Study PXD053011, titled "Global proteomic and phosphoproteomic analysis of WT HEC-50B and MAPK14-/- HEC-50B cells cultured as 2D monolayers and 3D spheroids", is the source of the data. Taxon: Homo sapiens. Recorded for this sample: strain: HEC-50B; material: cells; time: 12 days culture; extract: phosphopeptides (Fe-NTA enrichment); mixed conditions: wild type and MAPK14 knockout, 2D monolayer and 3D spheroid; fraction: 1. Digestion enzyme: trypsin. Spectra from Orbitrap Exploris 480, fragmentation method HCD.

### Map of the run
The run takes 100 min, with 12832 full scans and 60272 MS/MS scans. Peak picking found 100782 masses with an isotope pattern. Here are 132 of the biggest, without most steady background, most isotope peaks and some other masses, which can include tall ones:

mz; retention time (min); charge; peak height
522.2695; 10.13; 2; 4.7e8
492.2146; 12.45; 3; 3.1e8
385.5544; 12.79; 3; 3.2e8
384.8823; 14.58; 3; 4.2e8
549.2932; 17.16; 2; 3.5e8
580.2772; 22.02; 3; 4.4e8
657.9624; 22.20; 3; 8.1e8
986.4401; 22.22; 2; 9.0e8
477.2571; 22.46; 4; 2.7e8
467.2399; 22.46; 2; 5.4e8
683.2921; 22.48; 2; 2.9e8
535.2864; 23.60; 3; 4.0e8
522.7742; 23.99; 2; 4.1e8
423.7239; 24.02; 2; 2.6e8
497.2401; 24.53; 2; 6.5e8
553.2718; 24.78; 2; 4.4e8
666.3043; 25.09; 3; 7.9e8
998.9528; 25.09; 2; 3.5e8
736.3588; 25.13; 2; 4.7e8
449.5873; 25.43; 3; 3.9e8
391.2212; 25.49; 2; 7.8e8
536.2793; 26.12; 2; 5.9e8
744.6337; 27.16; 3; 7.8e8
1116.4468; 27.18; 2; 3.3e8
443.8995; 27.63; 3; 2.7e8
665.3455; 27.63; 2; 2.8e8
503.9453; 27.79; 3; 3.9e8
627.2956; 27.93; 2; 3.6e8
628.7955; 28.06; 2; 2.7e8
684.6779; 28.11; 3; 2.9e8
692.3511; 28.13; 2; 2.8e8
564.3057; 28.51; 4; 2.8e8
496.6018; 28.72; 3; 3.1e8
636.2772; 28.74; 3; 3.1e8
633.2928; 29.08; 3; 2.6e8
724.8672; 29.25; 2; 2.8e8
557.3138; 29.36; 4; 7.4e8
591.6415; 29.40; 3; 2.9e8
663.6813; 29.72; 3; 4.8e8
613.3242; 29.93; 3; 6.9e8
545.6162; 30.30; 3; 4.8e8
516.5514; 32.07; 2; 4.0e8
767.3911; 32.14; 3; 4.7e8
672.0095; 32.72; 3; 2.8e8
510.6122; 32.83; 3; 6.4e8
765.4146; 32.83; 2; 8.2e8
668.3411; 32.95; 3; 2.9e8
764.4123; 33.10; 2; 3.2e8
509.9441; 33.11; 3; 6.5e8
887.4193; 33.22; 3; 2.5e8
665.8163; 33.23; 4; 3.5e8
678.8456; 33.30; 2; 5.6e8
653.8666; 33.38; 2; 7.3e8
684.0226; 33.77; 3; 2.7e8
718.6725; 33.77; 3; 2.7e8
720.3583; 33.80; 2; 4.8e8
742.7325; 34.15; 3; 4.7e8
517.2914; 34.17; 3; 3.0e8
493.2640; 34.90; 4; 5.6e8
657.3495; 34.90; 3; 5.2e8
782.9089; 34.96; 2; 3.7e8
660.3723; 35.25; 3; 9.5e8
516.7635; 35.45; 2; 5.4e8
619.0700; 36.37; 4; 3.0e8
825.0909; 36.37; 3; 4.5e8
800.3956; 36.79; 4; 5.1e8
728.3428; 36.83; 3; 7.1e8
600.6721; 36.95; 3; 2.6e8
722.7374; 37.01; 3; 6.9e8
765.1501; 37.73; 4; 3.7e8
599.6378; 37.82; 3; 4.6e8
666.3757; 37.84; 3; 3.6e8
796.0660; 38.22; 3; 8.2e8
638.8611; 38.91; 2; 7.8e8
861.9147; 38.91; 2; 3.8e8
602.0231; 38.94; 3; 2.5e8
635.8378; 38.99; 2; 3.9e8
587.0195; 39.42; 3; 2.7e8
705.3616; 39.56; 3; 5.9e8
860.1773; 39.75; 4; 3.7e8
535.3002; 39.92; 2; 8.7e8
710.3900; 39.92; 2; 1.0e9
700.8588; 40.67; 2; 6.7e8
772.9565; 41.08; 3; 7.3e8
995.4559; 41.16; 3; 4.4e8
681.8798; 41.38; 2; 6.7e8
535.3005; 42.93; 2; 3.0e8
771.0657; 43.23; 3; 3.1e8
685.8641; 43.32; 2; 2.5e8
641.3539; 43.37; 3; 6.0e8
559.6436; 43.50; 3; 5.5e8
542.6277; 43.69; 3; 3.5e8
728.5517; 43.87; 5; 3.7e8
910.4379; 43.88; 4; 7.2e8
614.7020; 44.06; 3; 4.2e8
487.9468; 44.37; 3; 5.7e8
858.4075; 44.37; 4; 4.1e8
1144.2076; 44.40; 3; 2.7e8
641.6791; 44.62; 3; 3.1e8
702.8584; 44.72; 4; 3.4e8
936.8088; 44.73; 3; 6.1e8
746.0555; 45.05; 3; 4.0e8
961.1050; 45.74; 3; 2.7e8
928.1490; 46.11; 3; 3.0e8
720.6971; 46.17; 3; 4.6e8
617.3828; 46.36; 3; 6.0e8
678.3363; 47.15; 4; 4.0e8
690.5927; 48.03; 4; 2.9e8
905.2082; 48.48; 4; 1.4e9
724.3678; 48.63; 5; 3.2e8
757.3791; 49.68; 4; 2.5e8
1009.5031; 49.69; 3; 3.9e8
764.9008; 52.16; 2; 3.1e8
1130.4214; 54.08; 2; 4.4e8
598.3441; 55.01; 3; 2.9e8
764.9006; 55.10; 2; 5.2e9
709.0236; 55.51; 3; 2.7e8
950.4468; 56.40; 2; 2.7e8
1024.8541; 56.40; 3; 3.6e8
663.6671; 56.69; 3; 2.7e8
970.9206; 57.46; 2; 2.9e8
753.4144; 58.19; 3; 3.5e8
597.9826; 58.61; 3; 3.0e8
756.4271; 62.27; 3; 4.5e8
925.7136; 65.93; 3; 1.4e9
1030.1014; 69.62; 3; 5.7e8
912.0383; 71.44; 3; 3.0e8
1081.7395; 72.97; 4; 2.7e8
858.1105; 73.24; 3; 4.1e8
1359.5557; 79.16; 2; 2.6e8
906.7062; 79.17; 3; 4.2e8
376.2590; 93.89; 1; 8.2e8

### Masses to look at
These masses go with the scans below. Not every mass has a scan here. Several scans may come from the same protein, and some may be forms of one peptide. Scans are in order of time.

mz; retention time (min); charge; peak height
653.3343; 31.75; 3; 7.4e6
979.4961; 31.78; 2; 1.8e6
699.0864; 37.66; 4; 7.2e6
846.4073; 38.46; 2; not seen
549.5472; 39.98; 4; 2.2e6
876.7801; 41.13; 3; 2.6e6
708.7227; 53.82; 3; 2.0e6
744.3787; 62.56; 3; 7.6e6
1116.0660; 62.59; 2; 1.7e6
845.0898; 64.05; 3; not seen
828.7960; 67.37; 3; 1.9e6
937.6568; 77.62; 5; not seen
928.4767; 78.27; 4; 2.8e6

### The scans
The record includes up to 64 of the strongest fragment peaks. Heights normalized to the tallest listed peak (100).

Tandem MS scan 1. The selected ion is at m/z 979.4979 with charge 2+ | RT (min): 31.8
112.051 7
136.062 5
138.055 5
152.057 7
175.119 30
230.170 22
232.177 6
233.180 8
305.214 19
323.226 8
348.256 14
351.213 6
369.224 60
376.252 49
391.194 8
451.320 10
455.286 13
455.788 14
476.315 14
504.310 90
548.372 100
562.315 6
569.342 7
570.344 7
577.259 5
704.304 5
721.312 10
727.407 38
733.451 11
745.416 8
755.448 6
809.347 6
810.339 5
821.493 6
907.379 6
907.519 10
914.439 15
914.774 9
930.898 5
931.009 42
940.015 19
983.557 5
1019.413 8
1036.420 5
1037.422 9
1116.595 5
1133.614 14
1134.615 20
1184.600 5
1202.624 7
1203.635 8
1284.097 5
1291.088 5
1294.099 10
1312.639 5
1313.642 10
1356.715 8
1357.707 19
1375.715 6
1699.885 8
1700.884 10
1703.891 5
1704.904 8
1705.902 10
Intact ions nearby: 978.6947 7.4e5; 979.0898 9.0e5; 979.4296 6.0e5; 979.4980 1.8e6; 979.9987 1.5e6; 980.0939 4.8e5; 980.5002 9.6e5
Top candidate: (tmtpro)-AQPGS(ph)PESSGQPK(tmtpro) (confidence 99%)
Protein: Transcriptional-regulating factor 1 (TRERF1, Q96PN7)
Peaks accounted for:
305.21,intact tag
348.26,a1
376.25,b1
451.32,y1
476.32,a2
504.31,b2
548.37,y2
727.41,b5-H3PO4
733.45,y4
907.52,y6
1116.60,y8-NH3
1133.61,y8
1202.62,y9-H3PO4
1203.64,y9-H3PO4 isotope
1312.64,b11-H3PO4
1356.72,y11-H3PO4

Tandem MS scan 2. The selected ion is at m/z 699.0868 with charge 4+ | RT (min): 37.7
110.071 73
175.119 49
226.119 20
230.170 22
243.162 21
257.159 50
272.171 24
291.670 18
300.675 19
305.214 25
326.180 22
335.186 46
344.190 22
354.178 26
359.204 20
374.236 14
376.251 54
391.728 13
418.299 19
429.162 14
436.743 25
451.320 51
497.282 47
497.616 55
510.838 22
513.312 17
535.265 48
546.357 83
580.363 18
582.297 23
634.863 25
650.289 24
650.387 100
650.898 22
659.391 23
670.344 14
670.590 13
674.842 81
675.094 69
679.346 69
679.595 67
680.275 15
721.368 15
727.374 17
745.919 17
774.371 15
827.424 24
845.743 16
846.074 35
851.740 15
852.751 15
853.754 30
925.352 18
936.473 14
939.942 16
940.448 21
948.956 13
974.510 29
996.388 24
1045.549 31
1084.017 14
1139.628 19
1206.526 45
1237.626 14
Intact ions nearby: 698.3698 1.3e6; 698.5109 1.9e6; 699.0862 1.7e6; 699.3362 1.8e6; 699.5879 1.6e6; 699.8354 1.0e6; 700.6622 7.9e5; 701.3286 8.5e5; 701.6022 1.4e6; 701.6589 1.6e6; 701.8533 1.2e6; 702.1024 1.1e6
Top candidate: (tmtpro)-AHSS(ph)LGPGRPRSPLAC(cam)DDC(cam)SLR (confidence 50%); else (tmtpro)-AHSSLGPGRPRS(ph)PLAC(cam)DDC(cam)SLR (confidence 25%); else (tmtpro)-AHS(ph)SLGPGRPRSPLAC(cam)DDC(cam)SLR (confidence 20%)
Protein: Phosphatidylinositol polyphosphate 5-phosphatase type IV (INPP5E, Q9NRR6)
Peaks accounted for (best match):
110.07,immonium H
175.12,y1
257.16,b2++
291.67,b3-H2O++
300.68,b3++
305.21,intact tag
335.19,b4-H3PO4++
376.25,b1
391.73,b5-H3PO4++
513.31,b2
535.27,y4
650.29,y5
925.35,y7
996.39,y8
1206.53,y10

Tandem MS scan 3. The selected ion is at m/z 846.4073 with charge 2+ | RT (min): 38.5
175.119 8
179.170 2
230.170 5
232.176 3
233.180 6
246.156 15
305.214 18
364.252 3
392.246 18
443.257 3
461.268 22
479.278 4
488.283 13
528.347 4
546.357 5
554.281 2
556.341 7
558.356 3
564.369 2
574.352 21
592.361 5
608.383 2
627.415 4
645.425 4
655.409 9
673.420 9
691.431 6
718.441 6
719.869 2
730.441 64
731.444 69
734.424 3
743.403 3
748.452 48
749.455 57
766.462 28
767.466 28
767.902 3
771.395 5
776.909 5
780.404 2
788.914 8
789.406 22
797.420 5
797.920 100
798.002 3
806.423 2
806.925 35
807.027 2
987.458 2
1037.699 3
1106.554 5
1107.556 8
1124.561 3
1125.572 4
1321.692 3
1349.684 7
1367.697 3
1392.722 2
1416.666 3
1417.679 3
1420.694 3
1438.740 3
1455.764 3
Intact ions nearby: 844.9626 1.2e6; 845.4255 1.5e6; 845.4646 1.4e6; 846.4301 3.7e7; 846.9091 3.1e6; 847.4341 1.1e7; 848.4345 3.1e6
Top candidate: (tmtpro)-FRGS(ph)QEDLEAR (confidence 90%)
Protein: Phosphatidylinositol polyphosphate 5-phosphatase type IV (INPP5E, Q9NRR6)
Peaks accounted for:
175.12,y1
246.16,y2
305.21,intact tag
488.28,y4
608.38,b2
734.42,b4-H3PO4
797.42,precursor-H3PO4++
1106.55,b7-H3PO4

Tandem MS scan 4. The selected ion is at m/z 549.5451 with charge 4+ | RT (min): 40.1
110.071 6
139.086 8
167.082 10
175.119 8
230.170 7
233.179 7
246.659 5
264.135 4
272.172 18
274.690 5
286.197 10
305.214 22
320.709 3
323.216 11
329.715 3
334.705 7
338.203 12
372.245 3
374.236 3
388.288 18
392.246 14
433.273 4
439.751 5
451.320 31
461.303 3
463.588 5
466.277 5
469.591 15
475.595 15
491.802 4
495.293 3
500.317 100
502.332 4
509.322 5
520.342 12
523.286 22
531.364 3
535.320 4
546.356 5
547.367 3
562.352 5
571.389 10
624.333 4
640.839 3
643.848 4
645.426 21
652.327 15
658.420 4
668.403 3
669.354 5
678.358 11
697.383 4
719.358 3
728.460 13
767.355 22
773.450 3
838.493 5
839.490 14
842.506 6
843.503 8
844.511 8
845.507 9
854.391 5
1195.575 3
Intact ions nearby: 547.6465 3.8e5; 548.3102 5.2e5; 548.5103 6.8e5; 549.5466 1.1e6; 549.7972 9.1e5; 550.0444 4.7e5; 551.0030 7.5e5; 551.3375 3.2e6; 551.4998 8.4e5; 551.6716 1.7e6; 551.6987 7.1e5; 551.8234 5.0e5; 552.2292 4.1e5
Top candidate: (tmtpro)-SMEDSK(tmtpro)S(ph)PPPK(tmtpro) (confidence 99%)
Protein: Regulation of nuclear pre-mRNA domain-containing protein 1B (RPRD1B, Q9NQG5)
Peaks accounted for:
274.69,y2++
305.21,intact tag
323.22,y3++
392.25,b1
451.32,y1
495.29,a2
523.29,b2
624.33,a3
643.85,b6++
645.43,y3
652.33,b3
678.36,b7-H3PO4++
767.36,b4
854.39,b5

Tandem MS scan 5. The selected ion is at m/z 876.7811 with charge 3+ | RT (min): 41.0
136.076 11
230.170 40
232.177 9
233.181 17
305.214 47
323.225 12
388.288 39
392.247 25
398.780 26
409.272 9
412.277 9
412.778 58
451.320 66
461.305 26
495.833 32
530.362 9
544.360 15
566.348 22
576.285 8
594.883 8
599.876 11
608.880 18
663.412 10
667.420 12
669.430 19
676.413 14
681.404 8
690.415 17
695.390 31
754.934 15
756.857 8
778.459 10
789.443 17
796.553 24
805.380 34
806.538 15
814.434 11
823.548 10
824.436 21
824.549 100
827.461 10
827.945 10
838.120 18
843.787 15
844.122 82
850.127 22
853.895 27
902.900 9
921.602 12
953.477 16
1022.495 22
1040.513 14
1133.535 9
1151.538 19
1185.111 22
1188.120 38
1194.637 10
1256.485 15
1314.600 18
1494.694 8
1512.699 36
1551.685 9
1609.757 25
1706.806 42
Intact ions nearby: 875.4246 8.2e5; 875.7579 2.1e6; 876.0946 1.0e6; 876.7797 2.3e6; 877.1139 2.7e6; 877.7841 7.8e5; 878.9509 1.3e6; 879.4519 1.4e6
Top candidate: (tmtpro)-SK(tmtpro)PPPTYES(ph)EEEDK(tmtpro) (confidence 98%)
Protein: Bromodomain-containing protein 4 (BRD4, O60885)
Peaks accounted for:
136.08,immonium Y
305.21,intact tag
392.25,b1
412.78,b2++
451.32,y1
461.31,b3++
530.36,int(K(tmtpro)P)
566.35,y2
599.88,b6-H2O++
608.88,b6++
681.40,b7-H2O++
690.42,b7++
695.39,y3
754.93,b8++
756.86,y10-H3PO4++
789.44,b9-H3PO4++
796.55,a2
805.38,y11-H3PO4++
806.54,b2-H2O
824.44,y4
824.55,b2
844.12,precursor-H3PO4+++
902.90,y12++
921.60,b3
953.48,y5
1022.50,y6-H3PO4
1040.51,b13-H3PO4++
1151.54,y7-H3PO4
1314.60,y8-H3PO4
1512.70,y10-H3PO4
1609.76,y11-H3PO4
1706.81,y12-H3PO4

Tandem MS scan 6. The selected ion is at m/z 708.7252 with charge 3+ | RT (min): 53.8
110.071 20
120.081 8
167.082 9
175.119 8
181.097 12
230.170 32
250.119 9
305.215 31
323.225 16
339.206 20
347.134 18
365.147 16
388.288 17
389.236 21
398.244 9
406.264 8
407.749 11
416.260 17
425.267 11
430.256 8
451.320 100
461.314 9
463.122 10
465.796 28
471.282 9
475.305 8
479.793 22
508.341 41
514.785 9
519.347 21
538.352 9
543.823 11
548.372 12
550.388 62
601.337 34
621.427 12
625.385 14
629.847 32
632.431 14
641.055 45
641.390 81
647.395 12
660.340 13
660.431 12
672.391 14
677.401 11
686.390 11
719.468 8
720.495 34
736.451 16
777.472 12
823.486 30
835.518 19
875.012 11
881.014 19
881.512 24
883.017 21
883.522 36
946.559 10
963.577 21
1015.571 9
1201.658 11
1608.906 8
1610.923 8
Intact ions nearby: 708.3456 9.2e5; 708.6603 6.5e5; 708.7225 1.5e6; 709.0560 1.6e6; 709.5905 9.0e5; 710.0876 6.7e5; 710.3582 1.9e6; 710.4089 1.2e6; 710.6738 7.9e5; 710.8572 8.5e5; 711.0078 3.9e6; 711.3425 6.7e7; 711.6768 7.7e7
Top candidate: no peptide assigned

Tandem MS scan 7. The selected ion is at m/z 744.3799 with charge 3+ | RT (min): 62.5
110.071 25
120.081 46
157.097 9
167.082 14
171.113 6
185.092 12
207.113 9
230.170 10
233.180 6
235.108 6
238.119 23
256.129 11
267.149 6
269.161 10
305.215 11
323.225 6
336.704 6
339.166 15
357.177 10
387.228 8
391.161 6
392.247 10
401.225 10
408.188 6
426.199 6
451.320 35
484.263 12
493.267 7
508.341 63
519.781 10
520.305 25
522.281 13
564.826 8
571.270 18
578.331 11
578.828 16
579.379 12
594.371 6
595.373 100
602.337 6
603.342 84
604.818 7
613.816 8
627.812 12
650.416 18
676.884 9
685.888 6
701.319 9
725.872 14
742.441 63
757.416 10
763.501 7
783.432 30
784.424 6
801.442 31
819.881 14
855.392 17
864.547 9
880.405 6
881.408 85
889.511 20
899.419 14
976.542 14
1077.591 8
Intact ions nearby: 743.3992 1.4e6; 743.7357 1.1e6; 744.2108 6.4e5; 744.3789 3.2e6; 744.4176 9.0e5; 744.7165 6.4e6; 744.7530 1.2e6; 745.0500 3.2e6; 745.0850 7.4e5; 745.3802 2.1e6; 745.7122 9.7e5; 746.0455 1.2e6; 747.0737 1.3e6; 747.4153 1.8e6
Top candidate: (tmtpro)-SQT(ph)PTPSATSFFSGK(tmtpro) (confidence 99%)
Protein: Double-stranded RNA-specific adenosine deaminase (ADAR, P55265)
Peaks accounted for:
120.08,immonium F
157.10,int(PS-CO)
167.08,int(PS-H2O)
185.09,int(PS)
207.11,int(SF-CO)
235.11,int(SF)
238.12,int(PSA-H2O)
256.13,int(PSA)
305.22,intact tag
357.18,int(TPSA)
392.25,b1
451.32,y1
508.34,y2
520.31,b2
595.37,y3
603.34,b3-H3PO4
701.32,b3
742.44,y4
801.44,b5-H3PO4
881.41,b5-H2O
889.51,y5
899.42,b5
976.54,y6
1077.59,y7

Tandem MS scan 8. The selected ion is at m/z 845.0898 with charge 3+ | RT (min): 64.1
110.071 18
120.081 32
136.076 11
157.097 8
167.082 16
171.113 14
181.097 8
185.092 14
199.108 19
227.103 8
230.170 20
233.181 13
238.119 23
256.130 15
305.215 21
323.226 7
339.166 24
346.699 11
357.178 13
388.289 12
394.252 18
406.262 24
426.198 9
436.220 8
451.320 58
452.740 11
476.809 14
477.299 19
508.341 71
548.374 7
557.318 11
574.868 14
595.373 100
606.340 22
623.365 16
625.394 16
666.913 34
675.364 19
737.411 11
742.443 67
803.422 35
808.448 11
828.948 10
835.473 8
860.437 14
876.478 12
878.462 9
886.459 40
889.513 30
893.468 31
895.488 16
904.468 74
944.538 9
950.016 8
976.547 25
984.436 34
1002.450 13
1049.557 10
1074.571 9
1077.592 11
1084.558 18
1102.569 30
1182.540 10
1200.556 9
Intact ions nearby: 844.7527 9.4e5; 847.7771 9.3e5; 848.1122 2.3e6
Top candidate: (tmtpro)-TAES(ph)QTPTPSATSFFSGK(tmtpro) selected as M+1 (confidence 98%)
Protein: Double-stranded RNA-specific adenosine deaminase (ADAR, P55265)
Peaks accounted for:
120.08,immonium F
157.10,int(PS-CO)
167.08,int(PS-H2O)
171.11,int(TP-CO)
181.10,int(TP-H2O)
185.09,int(PS)
199.11,int(TP)
238.12,int(PSA-H2O)
256.13,int(PSA)
305.22,intact tag
357.18,int(TPSA)
406.26,b1
451.32,y1
477.30,b2
508.34,y2
595.37,y3
606.34,b3
675.36,b4-H3PO4
742.44,y4
803.42,b5-H3PO4
889.51,y5
904.47,b6-H3PO4
976.55,y6
984.44,b6-H2O
1002.45,b6
1077.59,y7
1102.57,b8-H3PO4
1182.54,b8-H2O
1200.56,b8

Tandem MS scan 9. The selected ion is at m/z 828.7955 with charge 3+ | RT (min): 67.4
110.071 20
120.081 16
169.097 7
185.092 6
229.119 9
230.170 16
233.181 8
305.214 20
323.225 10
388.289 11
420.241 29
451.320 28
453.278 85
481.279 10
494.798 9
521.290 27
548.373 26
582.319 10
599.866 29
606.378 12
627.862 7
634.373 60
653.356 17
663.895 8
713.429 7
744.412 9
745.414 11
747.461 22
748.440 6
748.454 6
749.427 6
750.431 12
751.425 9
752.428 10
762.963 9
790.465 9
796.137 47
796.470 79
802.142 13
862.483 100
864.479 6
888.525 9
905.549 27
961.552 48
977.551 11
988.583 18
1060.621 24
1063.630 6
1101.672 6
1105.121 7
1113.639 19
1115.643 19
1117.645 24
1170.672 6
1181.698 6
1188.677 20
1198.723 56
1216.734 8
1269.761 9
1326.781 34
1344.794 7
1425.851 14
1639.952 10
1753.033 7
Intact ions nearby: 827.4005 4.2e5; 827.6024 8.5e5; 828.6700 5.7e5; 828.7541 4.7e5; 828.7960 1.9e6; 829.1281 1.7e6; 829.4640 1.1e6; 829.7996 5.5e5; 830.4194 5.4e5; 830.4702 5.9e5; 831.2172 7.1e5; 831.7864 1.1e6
Top candidate: (tmtpro)-DTIIDVVGAPLT(ph)PNSRK(tmtpro) (confidence 99%)
Protein: DNA methyltransferase 1-associated protein 1 (DMAP1, Q9NPF5)
Peaks accounted for:
169.10,int(AP)
229.12,int(ID)
305.21,intact tag
420.24,b1
451.32,y1
453.28,y5++
494.80,y6-H3PO4++
521.29,b2
599.87,y8-H3PO4++
606.38,a3
634.37,b3
663.90,y10-H3PO4++
713.43,y11-H3PO4++
747.46,b4
762.96,y12-H3PO4++
796.14,precursor-H3PO4+++
796.47,precursor-H3PO4+++ isotope
862.48,b5
888.53,y5-NH3
905.55,y5
961.55,b6
988.58,y6-H3PO4
1060.62,b7
1101.67,y7-H3PO4
1117.65,b8
1170.67,b9-H2O
1188.68,b9
1198.72,y8-H3PO4
1269.76,y9-H3PO4
1326.78,y10-H3PO4
1425.85,y11-H3PO4
1639.95,y13-H3PO4
1753.03,y14-H3PO4

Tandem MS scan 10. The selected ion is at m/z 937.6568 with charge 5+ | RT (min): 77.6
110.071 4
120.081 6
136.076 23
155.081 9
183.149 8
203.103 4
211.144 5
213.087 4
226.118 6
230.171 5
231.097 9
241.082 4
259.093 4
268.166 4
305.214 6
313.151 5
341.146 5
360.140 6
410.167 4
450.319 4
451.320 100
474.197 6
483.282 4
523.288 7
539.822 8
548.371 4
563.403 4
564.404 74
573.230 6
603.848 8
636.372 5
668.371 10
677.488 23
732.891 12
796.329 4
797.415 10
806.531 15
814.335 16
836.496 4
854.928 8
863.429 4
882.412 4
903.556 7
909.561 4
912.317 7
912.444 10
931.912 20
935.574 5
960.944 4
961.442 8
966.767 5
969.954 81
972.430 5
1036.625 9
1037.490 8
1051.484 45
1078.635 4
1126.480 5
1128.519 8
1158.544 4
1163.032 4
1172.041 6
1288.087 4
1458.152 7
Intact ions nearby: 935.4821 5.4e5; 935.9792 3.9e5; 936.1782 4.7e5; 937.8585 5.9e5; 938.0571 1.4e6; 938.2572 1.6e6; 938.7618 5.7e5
Top candidate: (tmtpro)-RTFQQIQEEEDDDYPGSYS(ph)PQDPSAGPLLTEELIK(tmtpro) (confidence 80%); else (tmtpro)-RTFQQIQEEEDDDYPGS(ph)YSPQDPSAGPLLTEELIK(tmtpro) (confidence 15%)
Protein: Regulation of nuclear pre-mRNA domain-containing protein 1B (RPRD1B, Q9NQG5)
Peaks accounted for (best match):
120.08,immonium F
136.08,immonium Y
155.08,int(PG)
183.15,int(PL-CO)
203.10,int(TE-CO)
211.14,int(PL)
213.09,int(DP)
226.12,int(PQ)
231.10,int(TE)
241.08,int(EE-H2O)
259.09,int(EE)
268.17,int(GPL)
305.21,intact tag
313.15,int(PSAG)
341.15,int(PQD)
360.14,int(TEE)
451.32,y1
483.28,b5++
523.29,int(PSAGPL)
539.82,b6++
564.40,y2
603.85,b7++
668.37,b8++
677.49,y3
732.89,b9++
797.42,b10++
806.53,y4
836.50,y13++
854.93,b11++
912.44,b12++
935.57,y5
960.94,b13-H2O++
961.44,b13-NH3++
969.95,b13++
1036.63,y6
1051.48,b14++
1078.64,b6
1128.52,b16++
1163.03,b17-H2O++
1172.04,b17++
1288.09,b19-H3PO4++
1458.15,b22-H3PO4++

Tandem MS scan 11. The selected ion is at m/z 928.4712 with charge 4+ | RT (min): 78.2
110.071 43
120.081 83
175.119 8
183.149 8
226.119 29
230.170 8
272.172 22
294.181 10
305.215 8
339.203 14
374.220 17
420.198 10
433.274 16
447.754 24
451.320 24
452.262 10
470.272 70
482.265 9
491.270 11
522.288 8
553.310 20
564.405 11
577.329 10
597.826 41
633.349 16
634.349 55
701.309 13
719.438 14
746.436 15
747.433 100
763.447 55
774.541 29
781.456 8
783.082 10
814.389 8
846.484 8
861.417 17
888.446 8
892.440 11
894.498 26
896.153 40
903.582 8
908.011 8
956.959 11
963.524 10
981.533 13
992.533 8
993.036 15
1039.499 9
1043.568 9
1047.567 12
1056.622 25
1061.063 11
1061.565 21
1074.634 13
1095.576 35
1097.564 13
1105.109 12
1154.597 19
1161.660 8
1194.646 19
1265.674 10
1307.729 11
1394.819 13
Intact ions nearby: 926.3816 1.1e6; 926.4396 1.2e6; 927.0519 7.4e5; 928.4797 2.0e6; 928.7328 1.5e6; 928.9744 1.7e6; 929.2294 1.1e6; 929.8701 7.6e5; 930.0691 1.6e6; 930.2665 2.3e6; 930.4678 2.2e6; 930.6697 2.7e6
Top candidate: (tmtpro)-QGSGLFSNVLISGHGPGAHPQLPLT(ph)PLT(ph)PTPR (confidence 98%)
Protein: Transcriptional-regulating factor 1 (TRERF1, Q96PN7)
Peaks accounted for:
110.07,immonium H
120.08,immonium F
175.12,y1
226.12,int(PQ)
272.17,y2
305.22,intact tag
339.20,int(PQL)
433.27,b1
452.26,y4-H2O
470.27,y4
553.31,y5-H3PO4
577.33,b3
634.35,b4
719.44,a5
747.43,b5
763.45,y7-H3PO4
861.42,y7
894.50,b6
963.52,b7-H2O
981.53,b7
992.53,b18++
993.04,b18++ isotope
1061.06,b19++
1061.57,b19++ isotope
1095.58,b8
1154.60,y10-H3PO4
1194.65,b9
1307.73,b10

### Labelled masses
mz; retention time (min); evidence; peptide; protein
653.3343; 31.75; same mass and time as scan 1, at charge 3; (tmtpro)-AQPGS(ph)PESSGQPK(tmtpro); TRERF1
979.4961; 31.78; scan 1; (tmtpro)-AQPGS(ph)PESSGQPK(tmtpro); TRERF1
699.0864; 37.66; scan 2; (tmtpro)-AHSS(ph)LGPGRPRSPLAC(cam)DDC(cam)SLR (site uncertain); INPP5E
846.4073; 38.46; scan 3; (tmtpro)-FRGS(ph)QEDLEAR; INPP5E
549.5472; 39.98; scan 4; (tmtpro)-SMEDSK(tmtpro)S(ph)PPPK(tmtpro); RPRD1B
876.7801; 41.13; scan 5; (tmtpro)-SK(tmtpro)PPPTYES(ph)EEEDK(tmtpro); BRD4
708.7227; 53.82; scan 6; unknown; -
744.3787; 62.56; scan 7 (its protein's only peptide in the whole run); (tmtpro)-SQT(ph)PTPSATSFFSGK(tmtpro); ADAR (rests on one peptide)
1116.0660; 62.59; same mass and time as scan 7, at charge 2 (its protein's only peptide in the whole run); (tmtpro)-SQT(ph)PTPSATSFFSGK(tmtpro); ADAR (rests on one peptide)
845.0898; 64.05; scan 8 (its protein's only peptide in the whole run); (tmtpro)-TAES(ph)QTPTPSATSFFSGK(tmtpro) selected as M+1; ADAR (rests on one peptide)
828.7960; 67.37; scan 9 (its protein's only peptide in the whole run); (tmtpro)-DTIIDVVGAPLT(ph)PNSRK(tmtpro); DMAP1 (rests on one peptide)
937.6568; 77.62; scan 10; (tmtpro)-RTFQQIQEEEDDDYPGSYS(ph)PQDPSAGPLLTEELIK(tmtpro) (site uncertain); RPRD1B
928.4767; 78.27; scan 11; (tmtpro)-QGSGLFSNVLISGHGPGAHPQLPLT(ph)PLT(ph)PTPR; TRERF1

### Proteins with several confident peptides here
- Scans 1 and 11: 2 peptides of Transcriptional-regulating factor 1 (TRERF1, Q96PN7). These scans cover residues 487-499 and 719-750 of its 1200 residues.
- Scans 2 and 3: 2 peptides of Phosphatidylinositol polyphosphate 5-phosphatase type IV (INPP5E, Q9NRR6). These scans cover residues 96-106 and 230-251 of its 644 residues.
- Scans 4 and 10: 2 peptides of Regulation of nuclear pre-mRNA domain-containing protein 1B (RPRD1B, Q9NQG5). These scans cover residues 128-138 and 148-182 of its 326 residues.
- Scans 7 and 8: 2 peptides of Double-stranded RNA-specific adenosine deaminase (ADAR, P55265). These scans cover residues 596-613 of its 1226 residues.